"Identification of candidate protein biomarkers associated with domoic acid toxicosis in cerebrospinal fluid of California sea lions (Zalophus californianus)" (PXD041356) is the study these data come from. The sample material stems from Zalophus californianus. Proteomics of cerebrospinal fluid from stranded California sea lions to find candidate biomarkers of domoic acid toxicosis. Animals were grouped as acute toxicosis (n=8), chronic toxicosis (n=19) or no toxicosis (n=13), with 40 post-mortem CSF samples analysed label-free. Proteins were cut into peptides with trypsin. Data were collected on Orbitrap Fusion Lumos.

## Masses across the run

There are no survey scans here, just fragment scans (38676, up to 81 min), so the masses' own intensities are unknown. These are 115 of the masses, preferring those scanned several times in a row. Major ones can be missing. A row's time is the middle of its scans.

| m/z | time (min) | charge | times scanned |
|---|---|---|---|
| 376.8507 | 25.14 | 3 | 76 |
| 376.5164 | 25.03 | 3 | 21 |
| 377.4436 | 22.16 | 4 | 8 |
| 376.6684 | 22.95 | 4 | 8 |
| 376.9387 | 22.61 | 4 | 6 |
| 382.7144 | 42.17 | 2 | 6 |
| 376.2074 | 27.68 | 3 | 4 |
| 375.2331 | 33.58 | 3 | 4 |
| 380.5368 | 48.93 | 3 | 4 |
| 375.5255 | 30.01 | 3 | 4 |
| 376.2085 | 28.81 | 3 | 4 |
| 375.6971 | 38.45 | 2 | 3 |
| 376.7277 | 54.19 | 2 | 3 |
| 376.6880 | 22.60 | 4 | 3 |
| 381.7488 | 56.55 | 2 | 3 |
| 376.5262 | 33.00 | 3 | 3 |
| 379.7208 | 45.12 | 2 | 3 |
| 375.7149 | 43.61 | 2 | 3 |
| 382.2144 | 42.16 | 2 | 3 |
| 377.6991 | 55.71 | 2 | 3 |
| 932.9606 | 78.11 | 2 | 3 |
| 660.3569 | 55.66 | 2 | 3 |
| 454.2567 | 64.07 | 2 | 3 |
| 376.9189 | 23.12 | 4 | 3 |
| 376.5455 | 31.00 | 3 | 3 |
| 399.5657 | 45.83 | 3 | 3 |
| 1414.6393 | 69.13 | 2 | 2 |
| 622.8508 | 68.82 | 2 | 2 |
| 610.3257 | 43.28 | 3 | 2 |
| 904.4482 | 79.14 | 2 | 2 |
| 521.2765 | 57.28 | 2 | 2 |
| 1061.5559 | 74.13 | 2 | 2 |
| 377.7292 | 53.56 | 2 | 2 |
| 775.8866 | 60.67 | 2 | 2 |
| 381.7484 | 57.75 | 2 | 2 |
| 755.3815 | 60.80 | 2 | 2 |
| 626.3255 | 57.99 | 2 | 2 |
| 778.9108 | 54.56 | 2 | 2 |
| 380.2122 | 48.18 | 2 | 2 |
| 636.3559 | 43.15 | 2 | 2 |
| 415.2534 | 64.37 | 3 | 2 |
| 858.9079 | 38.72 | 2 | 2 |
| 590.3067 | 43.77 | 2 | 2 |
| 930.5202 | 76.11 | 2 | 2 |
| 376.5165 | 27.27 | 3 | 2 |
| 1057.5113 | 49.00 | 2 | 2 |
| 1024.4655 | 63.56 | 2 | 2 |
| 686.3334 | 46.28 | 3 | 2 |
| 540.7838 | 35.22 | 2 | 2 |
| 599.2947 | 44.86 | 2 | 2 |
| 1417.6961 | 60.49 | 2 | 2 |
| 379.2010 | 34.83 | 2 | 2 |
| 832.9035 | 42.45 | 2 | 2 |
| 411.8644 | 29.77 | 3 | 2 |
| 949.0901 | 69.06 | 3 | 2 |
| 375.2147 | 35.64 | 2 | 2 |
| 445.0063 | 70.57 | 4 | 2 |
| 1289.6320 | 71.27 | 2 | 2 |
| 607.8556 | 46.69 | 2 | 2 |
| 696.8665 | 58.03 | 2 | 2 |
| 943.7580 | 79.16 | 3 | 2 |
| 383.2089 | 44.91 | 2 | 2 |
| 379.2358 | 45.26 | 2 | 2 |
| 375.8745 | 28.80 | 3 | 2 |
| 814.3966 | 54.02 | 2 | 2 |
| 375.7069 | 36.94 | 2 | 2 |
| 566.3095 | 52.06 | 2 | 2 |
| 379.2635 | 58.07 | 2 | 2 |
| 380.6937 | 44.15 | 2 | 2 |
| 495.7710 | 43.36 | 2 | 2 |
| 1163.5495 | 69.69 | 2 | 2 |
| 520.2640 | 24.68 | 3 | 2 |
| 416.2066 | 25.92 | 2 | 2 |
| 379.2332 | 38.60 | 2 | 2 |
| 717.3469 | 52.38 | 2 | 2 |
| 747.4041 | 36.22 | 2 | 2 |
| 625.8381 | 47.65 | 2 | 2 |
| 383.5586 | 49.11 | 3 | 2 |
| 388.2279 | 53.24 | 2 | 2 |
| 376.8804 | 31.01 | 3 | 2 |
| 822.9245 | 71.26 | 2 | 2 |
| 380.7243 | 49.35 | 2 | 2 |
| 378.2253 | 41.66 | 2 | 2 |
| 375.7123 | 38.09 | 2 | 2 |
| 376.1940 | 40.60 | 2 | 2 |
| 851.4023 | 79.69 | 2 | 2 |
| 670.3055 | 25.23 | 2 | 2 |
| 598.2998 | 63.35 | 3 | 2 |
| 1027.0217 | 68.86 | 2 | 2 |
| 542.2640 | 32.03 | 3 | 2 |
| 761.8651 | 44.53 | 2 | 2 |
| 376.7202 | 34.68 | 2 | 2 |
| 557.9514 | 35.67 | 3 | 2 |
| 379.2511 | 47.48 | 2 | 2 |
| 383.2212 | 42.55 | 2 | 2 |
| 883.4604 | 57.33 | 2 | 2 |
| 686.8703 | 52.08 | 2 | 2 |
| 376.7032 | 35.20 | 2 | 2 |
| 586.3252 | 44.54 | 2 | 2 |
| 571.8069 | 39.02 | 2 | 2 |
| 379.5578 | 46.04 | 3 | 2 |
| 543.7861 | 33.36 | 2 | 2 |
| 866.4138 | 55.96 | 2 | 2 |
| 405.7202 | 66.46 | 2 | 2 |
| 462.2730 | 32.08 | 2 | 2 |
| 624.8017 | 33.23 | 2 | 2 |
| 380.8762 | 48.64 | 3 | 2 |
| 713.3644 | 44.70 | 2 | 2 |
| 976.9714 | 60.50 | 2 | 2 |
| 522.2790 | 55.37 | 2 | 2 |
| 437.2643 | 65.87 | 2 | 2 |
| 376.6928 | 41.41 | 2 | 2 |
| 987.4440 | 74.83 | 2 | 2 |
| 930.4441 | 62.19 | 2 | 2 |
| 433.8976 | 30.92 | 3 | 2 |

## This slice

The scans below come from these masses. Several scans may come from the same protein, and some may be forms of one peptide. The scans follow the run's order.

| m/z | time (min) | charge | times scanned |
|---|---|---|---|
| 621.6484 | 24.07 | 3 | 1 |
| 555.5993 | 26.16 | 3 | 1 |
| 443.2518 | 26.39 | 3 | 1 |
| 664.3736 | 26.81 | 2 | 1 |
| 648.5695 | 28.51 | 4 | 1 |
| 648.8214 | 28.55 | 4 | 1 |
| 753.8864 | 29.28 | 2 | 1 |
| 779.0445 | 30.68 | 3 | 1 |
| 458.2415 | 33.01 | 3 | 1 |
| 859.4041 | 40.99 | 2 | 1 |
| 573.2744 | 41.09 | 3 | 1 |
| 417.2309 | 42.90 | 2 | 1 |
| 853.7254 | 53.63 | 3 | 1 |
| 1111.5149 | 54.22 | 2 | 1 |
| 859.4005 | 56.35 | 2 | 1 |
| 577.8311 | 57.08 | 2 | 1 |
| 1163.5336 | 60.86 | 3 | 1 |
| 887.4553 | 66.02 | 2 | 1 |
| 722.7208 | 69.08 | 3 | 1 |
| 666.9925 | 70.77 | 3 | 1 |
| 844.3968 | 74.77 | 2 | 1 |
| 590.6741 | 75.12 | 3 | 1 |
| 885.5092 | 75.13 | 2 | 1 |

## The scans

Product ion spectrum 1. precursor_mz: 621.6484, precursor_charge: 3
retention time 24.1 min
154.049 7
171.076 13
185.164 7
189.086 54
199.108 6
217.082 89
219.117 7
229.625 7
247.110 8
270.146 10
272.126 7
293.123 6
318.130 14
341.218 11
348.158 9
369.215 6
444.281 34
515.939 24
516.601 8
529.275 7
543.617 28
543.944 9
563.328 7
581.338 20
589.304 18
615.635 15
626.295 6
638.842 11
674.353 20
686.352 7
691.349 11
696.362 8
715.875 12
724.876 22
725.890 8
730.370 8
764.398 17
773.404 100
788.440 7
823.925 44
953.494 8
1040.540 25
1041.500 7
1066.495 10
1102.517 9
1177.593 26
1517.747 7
Fragment ions: 773.40 [y14^2+], 217.08 [b2], 189.09 [a2], 823.93 [y15^2+], 444.28 [y4], 1177.59 [y10], 1040.54 [y9], 515.94 [y14^3+], 724.88 [y13^2+], 581.34 [y5], 674.35 [y12^2+], 589.30 [y10^2+], 764.40 [y14-18^2+], 615.64 [prec-18^3+], 318.13 [b3], 715.88 [y13-18^2+], 638.84 [y11^2+], 270.15 [int PTA], 696.36 [y6], 953.49 [y8], 563.33 [y5-18], 199.11 [int TP], 369.22 [int PTAV]
Best candidate: SETPTAVHSEKDHPSIK
Probability: 99%
Protein: Ankyrin-2 isoform X1 (ANK2, A0A6P9FIP4)

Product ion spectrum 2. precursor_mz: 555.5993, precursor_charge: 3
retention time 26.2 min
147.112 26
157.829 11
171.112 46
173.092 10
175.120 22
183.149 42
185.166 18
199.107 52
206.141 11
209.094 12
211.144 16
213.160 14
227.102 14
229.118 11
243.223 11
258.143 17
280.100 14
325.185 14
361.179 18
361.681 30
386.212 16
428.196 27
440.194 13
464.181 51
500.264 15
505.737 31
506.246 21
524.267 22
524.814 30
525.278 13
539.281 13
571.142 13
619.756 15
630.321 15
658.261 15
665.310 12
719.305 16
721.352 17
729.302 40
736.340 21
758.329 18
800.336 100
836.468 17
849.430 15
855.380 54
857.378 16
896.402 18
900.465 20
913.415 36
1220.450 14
Fragment ions: 855.38 [y7], 199.11 [b2], 171.11 [a2], 428.20 [y7^2+], 147.11 [y1], 524.27 [b5], 758.33 [y6], 721.35 [b7-18], 325.19 [int PVQ]
Best candidate: TPEPVQSAPEEESHK
Probability: 70%
Protein: Ankyrin-2 isoform X1 (ANK2, A0A6P9FIP4), if the peptide is right

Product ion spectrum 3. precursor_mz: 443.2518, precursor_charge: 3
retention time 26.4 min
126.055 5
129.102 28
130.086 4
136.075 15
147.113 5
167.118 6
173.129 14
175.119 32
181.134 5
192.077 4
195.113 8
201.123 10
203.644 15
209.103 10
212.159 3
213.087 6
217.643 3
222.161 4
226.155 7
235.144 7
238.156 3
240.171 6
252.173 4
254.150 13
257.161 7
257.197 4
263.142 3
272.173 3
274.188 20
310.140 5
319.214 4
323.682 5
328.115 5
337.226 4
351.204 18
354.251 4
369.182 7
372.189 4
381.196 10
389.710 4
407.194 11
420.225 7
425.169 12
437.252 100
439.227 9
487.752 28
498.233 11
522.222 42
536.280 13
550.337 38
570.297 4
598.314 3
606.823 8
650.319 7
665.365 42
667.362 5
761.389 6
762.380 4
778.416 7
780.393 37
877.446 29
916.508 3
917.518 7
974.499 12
Fragment ions: 437.25 [y3], 522.22 [int PPPDD], 665.37 [y5], 550.34 [y4], 780.39 [y6], 175.12 [y1], 877.45 [y7], 487.75 [y8^2+], 129.10 [b2^2+], 274.19 [y2], 136.08 [imm(Y)], 536.28 [y9^2+], 425.17 [int PPDD], 974.50 [y8], 407.19 [int PPPD], 381.20 [b7-17^2+], 439.23 [y7^2+], 195.11 [int PP], 235.14 [int YV-28], 420.23 [y3-17], 226.16 [b4^2+], 257.16 [y2-17], 778.42 [b7], 761.39 [b7-17], 240.17 [b2-17], 213.09 [int PD], 167.12 [int PP-28], 328.12 [int PDD], 310.14 [int PPD], 323.68 [b6-17^2+], 354.25 [b3], 762.38 [y6-18], 389.71 [b7^2+], 337.23 [b3-17], 257.20 [b2], 263.14 [int YV], 217.64 [b4-17^2+]
Best candidate: KKPPPDDIYVR
Probability: 99%
Protein: glutathione transferase (LOC113926411, A0A6J2DLD7)

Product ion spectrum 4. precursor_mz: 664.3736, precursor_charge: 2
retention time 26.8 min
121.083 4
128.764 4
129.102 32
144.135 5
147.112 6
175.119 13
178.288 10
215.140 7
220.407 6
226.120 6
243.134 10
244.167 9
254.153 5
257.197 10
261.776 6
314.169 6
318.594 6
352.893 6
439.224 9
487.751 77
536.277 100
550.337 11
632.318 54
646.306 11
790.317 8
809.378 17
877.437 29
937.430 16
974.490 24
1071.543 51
Same neutral mass as scan 3, at another charge and at about the same time. Shared peaks include scan 3's b2, y1, y4, y7, y7^2+, y8, y8^2+ and y9^2+.
Fragment ions: 536.28 [y9^2+], 487.75 [y8^2+], 1071.54 [y9], 877.44 [y7], 974.49 [y8], 175.12 [y1], 550.34 [y4], 257.20 [b2], 439.22 [y7^2+]
Best candidate: KKPPPDDIYVR
Probability: 99%
Protein: glutathione transferase (LOC113926411, A0A6J2DLD7)

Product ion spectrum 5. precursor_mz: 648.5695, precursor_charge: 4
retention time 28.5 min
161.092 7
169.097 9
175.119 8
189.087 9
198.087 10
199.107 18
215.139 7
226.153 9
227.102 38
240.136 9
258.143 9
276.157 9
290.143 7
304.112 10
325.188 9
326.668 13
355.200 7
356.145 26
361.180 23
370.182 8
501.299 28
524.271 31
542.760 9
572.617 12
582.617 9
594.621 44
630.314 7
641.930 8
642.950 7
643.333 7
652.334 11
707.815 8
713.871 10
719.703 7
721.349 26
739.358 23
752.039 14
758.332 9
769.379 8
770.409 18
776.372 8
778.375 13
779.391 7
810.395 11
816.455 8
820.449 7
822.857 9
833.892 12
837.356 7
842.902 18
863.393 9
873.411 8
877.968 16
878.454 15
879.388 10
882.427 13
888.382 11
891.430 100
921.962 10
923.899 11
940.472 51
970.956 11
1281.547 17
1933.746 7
Fragment ions: 891.43 [y15^2+], 594.62 [y15^3+], 227.10 [int PE], 524.27 [b5], 501.30 [y4], 356.15 [int PEE], 721.35 [b7-18], 739.36 [b7], 842.90 [y14^2+], 199.11 [b2], 778.38 [y13^2+], 882.43 [y15-18^2+], 833.89 [y14-18^2+], 652.33 [b6], 810.40 [b8], 713.87 [y12^2+], 879.39 [b16-18^2+], 169.10 [int AP], 226.15 [int PK], 276.16 [y2], 258.14 [y2-18], 325.19 [int PVQ], 769.38 [y13-18^2+], 816.46 [y7], 355.20 [int PKE]
Best candidate: TPEPVQSAPEEESHKESEVPKEK
Probability: 98%
Protein: Ankyrin-2 isoform X1 (ANK2, A0A6P9FIP4)

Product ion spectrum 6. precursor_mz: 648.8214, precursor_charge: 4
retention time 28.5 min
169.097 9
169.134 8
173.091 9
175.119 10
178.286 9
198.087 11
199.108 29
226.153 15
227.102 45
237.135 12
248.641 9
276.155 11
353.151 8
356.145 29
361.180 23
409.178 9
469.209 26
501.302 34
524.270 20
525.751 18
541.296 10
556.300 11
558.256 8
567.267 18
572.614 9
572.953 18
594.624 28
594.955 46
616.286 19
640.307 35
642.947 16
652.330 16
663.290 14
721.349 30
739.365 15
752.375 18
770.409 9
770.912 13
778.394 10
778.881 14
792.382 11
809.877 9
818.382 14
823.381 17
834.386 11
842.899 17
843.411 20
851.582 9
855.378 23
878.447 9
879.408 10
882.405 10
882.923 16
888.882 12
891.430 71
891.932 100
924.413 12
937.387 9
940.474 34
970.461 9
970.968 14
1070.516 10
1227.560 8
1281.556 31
Fragment ions: 891.93 [y15^2+ isotope], 891.43 [y15^2+], 594.96 [y15^3+ isotope], 501.30 [y4], 721.35 [b7-18], 199.11 [b2], 356.15 [int PEE], 594.62 [y15^3+], 524.27 [b5], 842.90 [y14^2+], 652.33 [b6], 882.92 [y15-17^2+], 739.37 [b7], 970.97 [y17^2+ isotope], 834.39 [y14-17^2+], 792.38 [b8-18], 276.16 [y2], 879.41 [b16-18^2+], 970.46 [y17^2+]
Best candidate: TPEPVQSAPEEESHKESEVPKEK with an M+1 precursor
Probability: 90%
Protein: Ankyrin-2 isoform X1 (ANK2, A0A6P9FIP4)

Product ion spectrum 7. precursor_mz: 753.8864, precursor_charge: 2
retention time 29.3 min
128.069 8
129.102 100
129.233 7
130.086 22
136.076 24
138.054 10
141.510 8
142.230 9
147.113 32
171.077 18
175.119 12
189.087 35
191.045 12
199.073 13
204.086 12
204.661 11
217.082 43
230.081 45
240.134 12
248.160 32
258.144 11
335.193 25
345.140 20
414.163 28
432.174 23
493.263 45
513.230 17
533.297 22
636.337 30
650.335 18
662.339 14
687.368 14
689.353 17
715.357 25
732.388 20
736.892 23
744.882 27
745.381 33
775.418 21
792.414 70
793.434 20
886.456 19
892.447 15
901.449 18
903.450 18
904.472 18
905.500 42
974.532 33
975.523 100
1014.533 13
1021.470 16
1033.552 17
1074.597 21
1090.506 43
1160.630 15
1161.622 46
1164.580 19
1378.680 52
Fragment ions: 129.10 [y1-18], 792.41 [y8], 1378.68 [y13], 493.26 [y5], 905.50 [y9], 745.38 [prec-17^2+], 248.16 [y2], 147.11 [y1], 744.88 [prec-18^2+], 715.36 [b6], 130.09 [y1-17], 1033.55 [y10], 687.37 [a6], 240.13 [int ISG-18], 258.14 [int ISG]
Best candidate: KSEEQIGEISGTTK
Probability: 98%
Protein: Ankyrin-2 isoform X1 (ANK2, A0A6P9FIP4)

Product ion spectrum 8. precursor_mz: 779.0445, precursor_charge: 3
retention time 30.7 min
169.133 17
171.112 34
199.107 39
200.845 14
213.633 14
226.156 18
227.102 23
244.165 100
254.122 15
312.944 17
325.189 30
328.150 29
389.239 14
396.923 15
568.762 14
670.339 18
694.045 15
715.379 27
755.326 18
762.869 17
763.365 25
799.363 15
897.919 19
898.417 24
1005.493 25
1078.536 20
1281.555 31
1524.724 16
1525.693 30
Fragment ions: 244.17 [y2], 199.11 [b2], 171.11 [a2], 325.19 [int PVQ], 328.15 [b3], 763.37 [y13^2+ isotope], 226.16 [y2-18], 670.34 [y6-18], 762.87 [y13^2+], 1524.72 [y13]
Best candidate: TPEPVQSAPEEESHKESEVPK with an M+1 precursor
Probability: 60%
Protein: Ankyrin-2 isoform X1 (ANK2, A0A6P9FIP4), if the peptide is right

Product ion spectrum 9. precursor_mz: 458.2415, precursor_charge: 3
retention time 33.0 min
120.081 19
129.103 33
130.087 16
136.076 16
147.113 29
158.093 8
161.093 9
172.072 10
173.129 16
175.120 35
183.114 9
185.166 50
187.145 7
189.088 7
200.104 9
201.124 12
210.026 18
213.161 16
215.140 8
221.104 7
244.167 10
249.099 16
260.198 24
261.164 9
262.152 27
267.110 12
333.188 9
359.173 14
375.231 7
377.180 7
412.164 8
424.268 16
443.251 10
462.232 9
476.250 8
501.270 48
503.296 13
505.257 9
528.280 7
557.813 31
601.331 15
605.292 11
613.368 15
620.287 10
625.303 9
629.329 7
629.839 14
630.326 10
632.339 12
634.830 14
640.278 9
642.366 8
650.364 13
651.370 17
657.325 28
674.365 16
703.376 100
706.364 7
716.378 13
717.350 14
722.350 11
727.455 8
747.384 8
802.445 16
Fragment ions: 501.27 [y9^2+], 175.12 [y1], 557.81 [y10^2+], 120.08 [imm(F)], 674.37 [y6], 601.33 [y11^2+], 629.84 [y12^2+], 172.07 [b2], 158.09 [y1-17]
Best candidate: NGSLGNRPSAPFR
Probability: 99%
Protein: G-protein coupled receptor family C group 5 member B (GPRC5B, A0A6J2EB17)
Probably mixed in: GRPLPEPYEASR, charge 3, m/z 457.91; its peaks: 262.15 [y2], 333.19 [y3], 424.27 [b4], 462.23 [y4], 650.36 [b6], 722.35 [y6]

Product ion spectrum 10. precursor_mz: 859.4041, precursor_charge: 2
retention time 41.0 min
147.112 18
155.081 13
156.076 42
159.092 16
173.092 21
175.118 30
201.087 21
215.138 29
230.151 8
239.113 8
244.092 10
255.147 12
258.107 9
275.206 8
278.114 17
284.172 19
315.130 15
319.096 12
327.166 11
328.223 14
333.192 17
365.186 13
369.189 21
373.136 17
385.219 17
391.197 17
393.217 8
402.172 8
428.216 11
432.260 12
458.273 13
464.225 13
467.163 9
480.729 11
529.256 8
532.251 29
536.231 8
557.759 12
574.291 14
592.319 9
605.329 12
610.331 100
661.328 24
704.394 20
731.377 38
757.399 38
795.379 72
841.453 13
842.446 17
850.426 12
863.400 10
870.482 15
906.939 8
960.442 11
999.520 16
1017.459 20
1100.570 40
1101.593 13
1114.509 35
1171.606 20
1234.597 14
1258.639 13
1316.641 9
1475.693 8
Fragment ions: 610.33 [y5], 1100.57 [y9], 757.40 [y6], 201.09 [b2], 173.09 [a2], 1171.61 [y10], 284.17 [y2], 147.11 [y1], 385.22 [y3], 373.14 [b4], 999.52 [y8], 870.48 [y7], 1258.64 [y11], 464.23 [int PQTH], 327.17 [int PQT], 258.11 [b3], 592.32 [y5-18]
Best candidate: AEGDSSATELFPQTHK
Probability: 99%
Protein: Ankyrin-2 isoform X1 (ANK2, A0A6P9FIP4)

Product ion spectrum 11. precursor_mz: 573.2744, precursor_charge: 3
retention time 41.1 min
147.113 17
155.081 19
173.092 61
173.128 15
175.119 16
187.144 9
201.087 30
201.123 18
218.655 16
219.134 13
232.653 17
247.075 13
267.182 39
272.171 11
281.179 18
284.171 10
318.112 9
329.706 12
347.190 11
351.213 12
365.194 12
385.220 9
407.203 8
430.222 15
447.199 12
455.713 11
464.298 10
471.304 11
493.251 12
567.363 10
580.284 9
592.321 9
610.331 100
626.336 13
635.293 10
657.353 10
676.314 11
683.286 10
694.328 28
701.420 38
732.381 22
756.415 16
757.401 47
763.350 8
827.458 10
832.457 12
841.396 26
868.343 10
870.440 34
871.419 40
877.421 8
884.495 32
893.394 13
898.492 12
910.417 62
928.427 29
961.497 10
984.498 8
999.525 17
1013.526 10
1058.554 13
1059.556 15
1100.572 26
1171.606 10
Same neutral mass as scan 10, at another charge and at about the same time. Shared peaks include that scan's y1, y2, y3, y5, y6, y8, y9 and y10.
Fragment ions: 610.33 [y5], 173.09 [a2], 757.40 [y6], 201.09 [b2], 1100.57 [y9], 999.53 [y8], 147.11 [y1], 1171.61 [y10], 284.17 [y2], 385.22 [y3], 592.32 [y5-18]
Best candidate: AEGDSSATELFPQTHK
Probability: 99%
Protein: Ankyrin-2 isoform X1 (ANK2, A0A6P9FIP4)

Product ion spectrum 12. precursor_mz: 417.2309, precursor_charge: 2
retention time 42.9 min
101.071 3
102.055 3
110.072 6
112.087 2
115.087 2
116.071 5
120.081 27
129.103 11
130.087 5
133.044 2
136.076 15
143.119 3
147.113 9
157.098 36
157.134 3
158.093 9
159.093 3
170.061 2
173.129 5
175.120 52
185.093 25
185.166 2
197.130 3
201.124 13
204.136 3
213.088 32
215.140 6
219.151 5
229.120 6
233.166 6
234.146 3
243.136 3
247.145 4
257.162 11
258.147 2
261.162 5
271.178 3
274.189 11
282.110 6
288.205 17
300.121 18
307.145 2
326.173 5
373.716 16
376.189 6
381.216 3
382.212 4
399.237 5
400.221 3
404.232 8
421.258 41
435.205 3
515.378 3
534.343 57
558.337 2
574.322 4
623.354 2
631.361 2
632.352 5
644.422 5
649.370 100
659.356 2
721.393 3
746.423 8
Fragment ions: 649.37 [y5], 534.34 [y4], 175.12 [y1], 421.26 [y3], 157.10 [a2], 213.09 [int PD], 120.08 [imm(F)], 185.09 [b2], 300.12 [b3], 373.72 [y6^2+], 201.12 [int DI-28], 274.19 [y2], 257.16 [y2-17], 158.09 [y1-17], 746.42 [y6], 404.23 [y3-17], 233.17 [int IF-28], 282.11 [b3-18], 229.12 [int DI], 376.19 [int DIF], 219.15 [int FV-28], 326.17 [int PDI], 261.16 [int IF], 247.15 [int FV], 631.36 [y5-18], 112.09 [imm(R-17)]
Best candidate: SPDIFVR
Probability: 99%
Protein: Electron transfer flavoprotein subunit alpha (ETFA, A0A6J2B6K7)

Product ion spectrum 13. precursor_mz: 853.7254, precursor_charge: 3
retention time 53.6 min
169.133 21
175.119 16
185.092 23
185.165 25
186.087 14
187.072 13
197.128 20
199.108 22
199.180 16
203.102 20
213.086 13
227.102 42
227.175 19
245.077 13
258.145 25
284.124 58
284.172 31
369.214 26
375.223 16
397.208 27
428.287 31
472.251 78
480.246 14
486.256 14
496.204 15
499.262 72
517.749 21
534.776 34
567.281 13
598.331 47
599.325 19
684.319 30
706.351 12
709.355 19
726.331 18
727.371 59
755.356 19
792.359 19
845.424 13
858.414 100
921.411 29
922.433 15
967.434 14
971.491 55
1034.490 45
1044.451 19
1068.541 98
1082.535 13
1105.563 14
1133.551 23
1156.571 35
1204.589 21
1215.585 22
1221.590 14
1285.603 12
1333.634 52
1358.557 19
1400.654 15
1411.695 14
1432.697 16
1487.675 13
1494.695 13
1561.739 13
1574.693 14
Fragment ions: 858.41 [y8], 499.26 [y5], 727.37 [y7], 284.12 [int PEG], 971.49 [y9], 598.33 [y6], 1156.57 [y11], 284.17 [y2], 397.21 [int PEGL], 203.10 [a2], 709.36 [y7-18], 1400.65 [y13], 496.20 [b5-18], 967.43 [b10-18], 486.26 [y9^2+], 1574.69 [y15], 1487.68 [y14], 213.09 [b2-18], 1082.54 [y10-17], 1285.60 [y12]
Best candidate: ETPEGLTGEASSDEGQLMEVGSAHK
Probability: 90%
Protein: Ankyrin-2 isoform X1 (ANK2, A0A6P9FIP4)

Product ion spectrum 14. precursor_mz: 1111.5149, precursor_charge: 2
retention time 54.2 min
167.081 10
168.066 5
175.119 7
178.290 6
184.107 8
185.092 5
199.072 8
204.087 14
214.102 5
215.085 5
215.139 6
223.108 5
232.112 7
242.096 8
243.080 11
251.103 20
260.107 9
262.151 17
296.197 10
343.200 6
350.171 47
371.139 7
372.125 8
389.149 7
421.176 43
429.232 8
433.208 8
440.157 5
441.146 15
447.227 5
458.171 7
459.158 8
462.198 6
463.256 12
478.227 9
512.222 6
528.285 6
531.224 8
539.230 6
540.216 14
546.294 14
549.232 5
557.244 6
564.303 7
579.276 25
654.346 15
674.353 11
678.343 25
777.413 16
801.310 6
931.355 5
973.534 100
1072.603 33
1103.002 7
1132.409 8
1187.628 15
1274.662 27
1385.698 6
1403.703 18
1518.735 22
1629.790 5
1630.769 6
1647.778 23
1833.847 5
Fragment ions: 973.53 [y9], 1072.60 [y10], 1274.66 [y12], 579.28 [y5], 678.34 [y6], 1647.78 [y15], 1518.74 [y14], 1403.70 [y13], 262.15 [y2], 777.41 [y7], 1187.63 [y11], 243.08 [b2-17], 296.20 [int VPV], 478.23 [y4], 260.11 [b2], 242.10 [b2-18], 459.16 [b4-17], 1132.41 [b10-18], 372.13 [b3-17], 1103.00 [prec-17^2+], 458.17 [b4-18], 389.15 [b3], 175.12 [y1], 232.11 [a2], 371.14 [b3-18], 557.24 [b5-18], 801.31 [b7-18], 1385.70 [y13-18]
Best candidate: QMESVEDESDVPVVVTSESR
Probability: 99%
Protein: Ankyrin-2 isoform X1 (ANK2, A0A6P9FIP4)

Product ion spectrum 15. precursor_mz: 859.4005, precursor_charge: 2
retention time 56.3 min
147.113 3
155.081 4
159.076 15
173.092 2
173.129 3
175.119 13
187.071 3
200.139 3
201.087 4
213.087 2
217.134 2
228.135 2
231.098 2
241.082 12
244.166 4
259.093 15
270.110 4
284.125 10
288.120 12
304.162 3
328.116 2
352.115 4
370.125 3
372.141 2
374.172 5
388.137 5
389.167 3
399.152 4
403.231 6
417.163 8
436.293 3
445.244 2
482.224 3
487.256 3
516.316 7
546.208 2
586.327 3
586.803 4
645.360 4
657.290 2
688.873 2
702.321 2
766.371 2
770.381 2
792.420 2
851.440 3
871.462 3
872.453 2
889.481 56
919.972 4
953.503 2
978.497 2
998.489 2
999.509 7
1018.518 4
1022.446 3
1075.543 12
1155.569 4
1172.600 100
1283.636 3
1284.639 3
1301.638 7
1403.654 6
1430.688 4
Fragment ions: 1172.60 [y10], 889.48 [y7], 159.08 [b2], 259.09 [int EE], 175.12 [y1], 241.08 [int EE-18], 1075.54 [y9], 288.12 [b3], 284.13 [int EPG], 417.16 [b4], 1301.64 [y11], 516.32 [y4], 403.23 [y3], 374.17 [int EPF], 388.14 [int EEE], 1018.52 [y8], 399.15 [b4-18], 586.80 [y10^2+], 155.08 [int PG], 1430.69 [y12], 201.09 [int AE], 270.11 [b3-18], 645.36 [y5], 1155.57 [y10-17], 370.13 [int EEE-18], 487.26 [int PFEI], 187.07 [int GE], 1284.64 [y11-18 isotope], 389.17 [a4], 586.33 [int PFEIV], 1283.64 [y11-18], 304.16 [y2], 871.46 [y7-18], 173.09 [int AE-28], 792.42 [y6], 231.10 [int EE-28], 872.45 [y7-17], 657.29 [int PGEPFE], 445.24 [y7^2+], 546.21 [b5]
Best candidate: SAEEEPGEPFEIVER
Probability: 99%
Protein: Ankyrin-2 isoform X1 (ANK2, A0A6P9FIP4)

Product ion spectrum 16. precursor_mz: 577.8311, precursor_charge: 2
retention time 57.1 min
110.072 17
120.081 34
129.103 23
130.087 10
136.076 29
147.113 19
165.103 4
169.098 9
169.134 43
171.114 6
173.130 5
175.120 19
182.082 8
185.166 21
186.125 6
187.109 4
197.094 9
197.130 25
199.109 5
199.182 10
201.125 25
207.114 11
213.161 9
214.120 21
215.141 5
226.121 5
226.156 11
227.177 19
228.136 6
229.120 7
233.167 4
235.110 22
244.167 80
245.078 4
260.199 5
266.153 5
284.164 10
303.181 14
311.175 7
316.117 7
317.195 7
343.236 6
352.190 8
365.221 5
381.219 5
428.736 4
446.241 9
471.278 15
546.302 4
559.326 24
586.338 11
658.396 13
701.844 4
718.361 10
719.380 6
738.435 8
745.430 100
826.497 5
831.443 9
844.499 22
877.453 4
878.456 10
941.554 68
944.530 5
Fragment ions: 745.43 [y7], 941.55 [y9], 559.33 [y5], 844.50 [y8], 214.12 [b2], 175.12 [y1], 471.28 [y9^2+], 658.40 [y6], 284.16 [int PVS], 197.09 [b2-17], 446.24 [y4], 311.18 [b3], 317.20 [y3], 186.13 [a2], 266.15 [int PVS-18], 826.50 [y8-18]
Best candidate: VNPVSVLEAAR
Probability: 99%
Protein: Peroxiredoxin-like 2A (PRXL2A, A0A6J2D870)

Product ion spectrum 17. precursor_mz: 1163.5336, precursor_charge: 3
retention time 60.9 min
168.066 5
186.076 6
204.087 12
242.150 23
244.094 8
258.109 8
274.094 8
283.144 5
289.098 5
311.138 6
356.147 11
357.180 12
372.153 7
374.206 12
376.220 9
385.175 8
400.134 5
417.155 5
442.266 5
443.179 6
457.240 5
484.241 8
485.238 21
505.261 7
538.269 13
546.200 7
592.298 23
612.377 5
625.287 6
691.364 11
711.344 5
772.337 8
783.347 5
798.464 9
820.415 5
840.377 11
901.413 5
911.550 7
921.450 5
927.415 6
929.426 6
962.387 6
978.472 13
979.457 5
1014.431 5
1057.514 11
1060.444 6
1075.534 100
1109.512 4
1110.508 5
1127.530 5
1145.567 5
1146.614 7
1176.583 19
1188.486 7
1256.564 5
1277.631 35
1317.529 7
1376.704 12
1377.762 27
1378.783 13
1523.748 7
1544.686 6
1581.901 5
Fragment ions: 1075.53 [y10], 1277.63 [y12], 242.15 [b2], 592.30 [y5], 485.24 [b4], 1176.58 [y11], 538.27 [y10^2+], 978.47 [y9], 1376.70 [y13], 357.18 [b3], 691.36 [y6], 356.15 [int PEE], 1057.51 [y10-18], 840.38 [b7], 376.22 [y3], 258.11 [int QE], 484.24 [int PGTEV], 244.09 [int QD], 385.18 [int PGTE], 1523.75 [y14], 372.15 [int QDQ], 546.20 [int EC(cam)QQ], 505.26 [y4], 443.18 [int PEES], 1544.69 [b13], 311.14 [int YF], 927.42 [b8], 1256.56 [b11], 283.14 [int YF-28], 417.16 [int C(cam)QQ], 289.10 [int C(cam)Q], 1110.51 [b10-17], 457.24 [a4], 820.42 [y7], 711.34 [b6], 1014.43 [b9], 1127.53 [b10], 921.45 [y8], 1109.51 [b10-18]
Best candidate: IQDQPEESSLEC(cam)QQEYFVTTPGTEVSETQK with an M+1 precursor
Probability: 98%
Protein: Ankyrin-2 isoform X1 (ANK2, A0A6P9FIP4)

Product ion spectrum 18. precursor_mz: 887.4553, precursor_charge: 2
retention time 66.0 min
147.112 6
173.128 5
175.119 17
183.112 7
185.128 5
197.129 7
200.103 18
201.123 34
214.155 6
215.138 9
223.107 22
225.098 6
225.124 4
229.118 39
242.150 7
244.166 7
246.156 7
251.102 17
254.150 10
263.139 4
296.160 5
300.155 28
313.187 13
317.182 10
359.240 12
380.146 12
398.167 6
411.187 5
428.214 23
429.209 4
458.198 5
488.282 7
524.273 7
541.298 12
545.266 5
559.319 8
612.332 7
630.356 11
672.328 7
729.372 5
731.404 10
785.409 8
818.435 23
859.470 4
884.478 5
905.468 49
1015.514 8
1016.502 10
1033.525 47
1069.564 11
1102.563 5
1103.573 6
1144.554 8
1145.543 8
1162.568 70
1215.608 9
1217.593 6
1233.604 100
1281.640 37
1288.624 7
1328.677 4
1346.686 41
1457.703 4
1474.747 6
Fragment ions: 1233.60 [y12], 1162.57 [y11], 905.47 [y9], 1033.53 [y10], 1346.69 [y13], 229.12 [b2], 201.12 [a2], 300.16 [b3], 428.21 [b4], 818.44 [y8], 200.10 [int AQ], 175.12 [y1], 313.19 [int LAQ], 359.24 [y3], 541.30 [b5], 630.36 [y6], 1016.50 [y10-17], 731.40 [y7], 559.32 [y5], 1144.55 [b11], 1015.51 [y10-18], 1145.54 [y11-17], 242.15 [int QL], 524.27 [b5-17], 488.28 [y4], 612.33 [b6], 246.16 [y2], 214.16 [int QL-28], 1474.75 [y14], 185.13 [int LA], 411.19 [b4-17], 1328.68 [y13-18]
Best candidate: DLAQLAEQSSTAAELAR
Probability: 99%
Protein: MAGUK p55 subfamily member 2 isoform X3 (MPP2, A0A6J2AX62)

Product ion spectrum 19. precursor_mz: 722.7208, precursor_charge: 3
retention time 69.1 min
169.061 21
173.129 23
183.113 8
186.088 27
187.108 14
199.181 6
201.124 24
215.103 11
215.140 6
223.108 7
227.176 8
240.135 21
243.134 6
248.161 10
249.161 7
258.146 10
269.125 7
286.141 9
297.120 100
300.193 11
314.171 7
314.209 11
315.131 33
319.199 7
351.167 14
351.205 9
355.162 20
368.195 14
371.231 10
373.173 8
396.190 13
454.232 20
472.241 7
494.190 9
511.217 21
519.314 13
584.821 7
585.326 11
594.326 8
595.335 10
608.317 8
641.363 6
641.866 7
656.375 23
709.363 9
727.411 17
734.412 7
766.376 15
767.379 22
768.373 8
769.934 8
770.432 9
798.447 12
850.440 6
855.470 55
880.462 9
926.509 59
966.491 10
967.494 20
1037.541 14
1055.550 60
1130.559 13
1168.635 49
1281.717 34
Fragment ions: 297.12 [b3-18], 1055.55 [y11], 926.51 [y10], 855.47 [y9], 1168.64 [y12], 1281.72 [y13], 315.13 [b3], 186.09 [int GQ], 201.12 [int SL], 173.13 [int SL-28], 656.38 [y6], 240.14 [int VAS-18], 511.22 [b5-18], 169.06 [b2-18], 727.41 [y7], 187.11 [int SV], 1037.54 [y11-18], 519.31 [y5], 396.19 [b4-18], 798.45 [y8], 215.10 [int VD], 300.19 [int SVL], 371.23 [int ASVL], 258.15 [int VAS], 248.16 [y2], 286.14 [int DVA], 770.43 [y16^2+ isotope], 769.93 [y16^2+], 183.11 [int SL-18], 373.17 [int DVAS], 227.18 [int LL], 319.20 [y3], 584.82 [y12^2+], 314.17 [int VDV], 734.41 [y15^2+], 641.87 [y13^2+ isotope], 199.18 [int LL-28], 243.13 [int LE], 215.14 [int LE-28], 641.36 [y13^2+]
Best candidate: EGQVDVASVLLEAGAAHSLATK
Probability: 99%
Protein: Ankyrin-2 isoform X1 (ANK2, A0A6P9FIP4)

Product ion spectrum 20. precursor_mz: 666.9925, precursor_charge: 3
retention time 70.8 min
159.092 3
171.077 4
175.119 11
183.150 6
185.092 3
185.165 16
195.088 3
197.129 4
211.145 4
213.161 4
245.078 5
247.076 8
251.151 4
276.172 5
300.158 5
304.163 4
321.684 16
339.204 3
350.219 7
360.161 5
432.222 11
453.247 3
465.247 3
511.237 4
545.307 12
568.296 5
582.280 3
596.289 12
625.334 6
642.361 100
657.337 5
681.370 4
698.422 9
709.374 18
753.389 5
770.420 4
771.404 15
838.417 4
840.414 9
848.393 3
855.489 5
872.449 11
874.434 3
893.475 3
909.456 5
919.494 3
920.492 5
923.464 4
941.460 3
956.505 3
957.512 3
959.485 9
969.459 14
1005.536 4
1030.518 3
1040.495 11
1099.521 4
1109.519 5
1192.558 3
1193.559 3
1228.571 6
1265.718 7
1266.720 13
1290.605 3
Fragment ions: 642.36 [y5], 709.37 [b6], 321.68 [y5^2+], 185.17 [int IV-28], 771.40 [y6], 969.46 [b8], 596.29 [b5], 545.31 [y4], 1040.50 [b9], 175.12 [y1], 872.45 [y7], 432.22 [y3], 840.41 [b7], 959.49 [y8], 247.08 [b2], 350.22 [int IVH], 625.33 [y5-17], 183.15 [int PL-28], 1228.57 [b11], 1109.52 [b10-18], 568.30 [a5], 753.39 [y6-18], 360.16 [b3], 304.16 [y2], 213.16 [int IV], 211.15 [int PL], 511.24 [int HLME], 251.15 [int HL], 339.20 [int PLQ], 1030.52 [y9], 465.25 [int DIVH], 1290.61 [y11], 941.46 [a8]
Best candidate: MDIVHLMEASTEPLQER
Probability: 99%
Protein: Ankyrin-2 isoform X1 (ANK2, A0A6P9FIP4)

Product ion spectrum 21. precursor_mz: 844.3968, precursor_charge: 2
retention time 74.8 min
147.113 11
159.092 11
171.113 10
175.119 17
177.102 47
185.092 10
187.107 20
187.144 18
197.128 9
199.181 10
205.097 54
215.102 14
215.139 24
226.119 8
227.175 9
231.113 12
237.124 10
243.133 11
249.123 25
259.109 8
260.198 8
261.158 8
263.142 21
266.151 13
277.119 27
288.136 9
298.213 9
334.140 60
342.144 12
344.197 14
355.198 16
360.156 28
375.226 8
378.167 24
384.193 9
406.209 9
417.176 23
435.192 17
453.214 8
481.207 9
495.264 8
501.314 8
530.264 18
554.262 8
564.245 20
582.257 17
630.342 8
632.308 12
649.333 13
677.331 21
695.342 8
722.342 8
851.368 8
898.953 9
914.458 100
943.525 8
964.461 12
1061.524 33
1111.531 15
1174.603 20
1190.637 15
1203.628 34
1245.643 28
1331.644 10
Fragment ions: 360.16 [b3-18], 378.17 [b3], 187.11 [a2], 1111.53 [y9], 215.10 [b2], 964.46 [y8], 722.34 [y6], 260.20 [y2], 851.37 [y7], 375.23 [y3]
Best candidate: DVYAQFLEMTDDKL
Probability: 90%
Protein: WD repeat domain phosphoinositide-interacting protein 3 (WDR45B, A0A6P9F3Q4)

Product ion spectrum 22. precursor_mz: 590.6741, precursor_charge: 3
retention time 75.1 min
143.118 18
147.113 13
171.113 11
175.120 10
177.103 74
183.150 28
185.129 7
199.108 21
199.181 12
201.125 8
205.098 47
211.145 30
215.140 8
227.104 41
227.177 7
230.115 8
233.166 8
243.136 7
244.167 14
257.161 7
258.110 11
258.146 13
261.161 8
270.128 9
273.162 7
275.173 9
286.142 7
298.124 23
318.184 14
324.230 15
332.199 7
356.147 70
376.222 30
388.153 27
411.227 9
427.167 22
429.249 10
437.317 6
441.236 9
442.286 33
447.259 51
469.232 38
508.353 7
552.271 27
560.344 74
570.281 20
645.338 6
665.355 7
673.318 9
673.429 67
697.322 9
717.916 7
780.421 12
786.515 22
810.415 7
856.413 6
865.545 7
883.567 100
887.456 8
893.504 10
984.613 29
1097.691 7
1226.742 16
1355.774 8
Fragment ions: 883.57 [y8], 177.10 [a2], 560.34 [y5], 356.15 [int PEE], 673.43 [y6], 447.26 [y4], 205.10 [b2], 227.10 [int PE], 469.23 [int LPEE], 442.29 [y8^2+], 376.22 [y3], 211.15 [int LP], 984.61 [y9], 183.15 [int LP-28], 786.52 [y7], 199.11 [int TP], 570.28 [int PEELT], 1226.74 [y11], 324.23 [int PLI], 318.18 [b3], 258.15 [y2-17], 147.11 [y1], 199.18 [int LI-28], 171.11 [int TP-28], 429.25 [y4-18], 673.32 [b6], 275.17 [y2], 441.24 [int ELTP], 1355.77 [y12], 233.17 [int FL-28], 887.46 [b8], 261.16 [int FL], 215.14 [int LT], 230.12 [int TQ], 508.35 [int PLILA], 227.18 [int LI], 1097.69 [y10], 243.14 [int EL], 185.13 [int LA], 257.16 [y2-18], 717.92 [y13-18^2+], 437.32 [int PLIL]
Best candidate: GFLPEELTPLILATQK
Probability: 99%
Protein: Electron transfer flavoprotein subunit alpha (ETFA, A0A6J2B6K7)

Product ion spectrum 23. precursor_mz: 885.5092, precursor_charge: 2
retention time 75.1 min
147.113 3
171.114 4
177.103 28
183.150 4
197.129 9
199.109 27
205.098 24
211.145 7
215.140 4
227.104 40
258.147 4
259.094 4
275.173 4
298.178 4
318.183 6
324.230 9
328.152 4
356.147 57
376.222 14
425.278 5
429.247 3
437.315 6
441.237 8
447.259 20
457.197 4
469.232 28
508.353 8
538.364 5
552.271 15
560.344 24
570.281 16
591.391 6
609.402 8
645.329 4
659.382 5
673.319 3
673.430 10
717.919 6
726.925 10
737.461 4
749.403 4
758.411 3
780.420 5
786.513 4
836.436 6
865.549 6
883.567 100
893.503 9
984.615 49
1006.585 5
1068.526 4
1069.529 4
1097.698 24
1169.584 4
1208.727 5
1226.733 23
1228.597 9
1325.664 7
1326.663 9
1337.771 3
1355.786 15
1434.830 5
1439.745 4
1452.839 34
Same neutral mass as scan 22, at another charge and at about the same time. The peaks in common include that scan's y5, y6, y7, y8, y9, y10, y11 and y12.
Fragment ions: 883.57 [y8], 356.15 [int PEE], 984.62 [y9], 227.10 [int PE], 1452.84 [y13], 469.23 [int LPEE], 177.10 [a2], 199.11 [int TP], 560.34 [y5], 1097.70 [y10], 205.10 [b2], 1226.73 [y11], 447.26 [y4], 570.28 [int PEELT], 1355.79 [y12], 376.22 [y3], 673.43 [y6], 726.93 [y13^2+], 197.13 [int LT-18], 324.23 [int PLI], 441.24 [int ELTP], 609.40 [int PLILAT], 508.35 [int PLILA], 211.15 [int LP], 865.55 [y8-18], 437.32 [int PLIL], 318.18 [b3], 717.92 [y13-18^2+], 425.28 [int LTPL], 1208.73 [y11-18], 1434.83 [y13-18], 275.17 [y2], 645.33 [a6], 183.15 [int LP-28], 258.15 [y2-17], 215.14 [int LT], 259.09 [int EE], 171.11 [int TP-28], 786.51 [y7], 429.25 [y4-18], 147.11 [y1], 1337.77 [y12-18], 673.32 [b6]
Best candidate: GFLPEELTPLILATQK
Probability: 99%
Protein: Electron transfer flavoprotein subunit alpha (ETFA, A0A6J2B6K7)

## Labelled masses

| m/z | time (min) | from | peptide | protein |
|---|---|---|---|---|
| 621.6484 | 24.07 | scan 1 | SETPTAVHSEKDHPSIK | ANK2 |
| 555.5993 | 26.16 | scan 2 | TPEPVQSAPEEESHK (uncertain) | ANK2, if the peptide is right |
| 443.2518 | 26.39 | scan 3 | KKPPPDDIYVR | glutathione transferase (A0A6J2DLD7) |
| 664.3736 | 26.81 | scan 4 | KKPPPDDIYVR | glutathione transferase (A0A6J2DLD7) |
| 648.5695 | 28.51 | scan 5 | TPEPVQSAPEEESHKESEVPKEK | ANK2 |
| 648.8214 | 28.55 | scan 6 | TPEPVQSAPEEESHKESEVPKEK with an M+1 precursor | ANK2 |
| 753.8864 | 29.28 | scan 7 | KSEEQIGEISGTTK | ANK2 |
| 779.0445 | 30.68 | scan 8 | TPEPVQSAPEEESHKESEVPK with an M+1 precursor (uncertain) | ANK2, if the peptide is right |
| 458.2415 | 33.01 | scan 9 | NGSLGNRPSAPFR | GPRC5B |
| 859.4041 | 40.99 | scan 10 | AEGDSSATELFPQTHK | ANK2 |
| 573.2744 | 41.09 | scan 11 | AEGDSSATELFPQTHK | ANK2 |
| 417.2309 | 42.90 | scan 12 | SPDIFVR | ETFA |
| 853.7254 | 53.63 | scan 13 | ETPEGLTGEASSDEGQLMEVGSAHK | ANK2 |
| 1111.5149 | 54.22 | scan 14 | QMESVEDESDVPVVVTSESR | ANK2 |
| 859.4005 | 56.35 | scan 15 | SAEEEPGEPFEIVER | ANK2 |
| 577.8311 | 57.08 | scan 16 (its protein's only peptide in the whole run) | VNPVSVLEAAR | PRXL2A (rests on one peptide) |
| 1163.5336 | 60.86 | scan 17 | IQDQPEESSLEC(cam)QQEYFVTTPGTEVSETQK with an M+1 precursor | ANK2 |
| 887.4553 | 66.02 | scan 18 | DLAQLAEQSSTAAELAR | MPP2 |
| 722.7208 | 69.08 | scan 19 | EGQVDVASVLLEAGAAHSLATK | ANK2 |
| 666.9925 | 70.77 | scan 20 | MDIVHLMEASTEPLQER | ANK2 |
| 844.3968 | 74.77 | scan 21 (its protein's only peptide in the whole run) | DVYAQFLEMTDDKL | WDR45B (rests on one peptide) |
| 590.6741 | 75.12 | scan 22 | GFLPEELTPLILATQK | ETFA |
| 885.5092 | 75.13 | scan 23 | GFLPEELTPLILATQK | ETFA |

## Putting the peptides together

- Scans 1, 5, 6, 7, 10, 11, 13, 14, 15, 17, 19 and 20: 10 peptides of Ankyrin-2 isoform X1 (ANK2, A0A6P9FIP4). These scans cover residues 557-578, 1591-1605, 2142-2164, 2303-2333, 2388-2412, 2691-2710, 3692-3708, 3780-3795 and 3806-3835 of its 4096 residues. Scans 2 and 8 may belong here too.
- Scans 12, 22 and 23: 2 peptides of Electron transfer flavoprotein subunit alpha (ETFA, A0A6J2B6K7). These scans cover residues 93-108 and 147-153 of its 340 residues.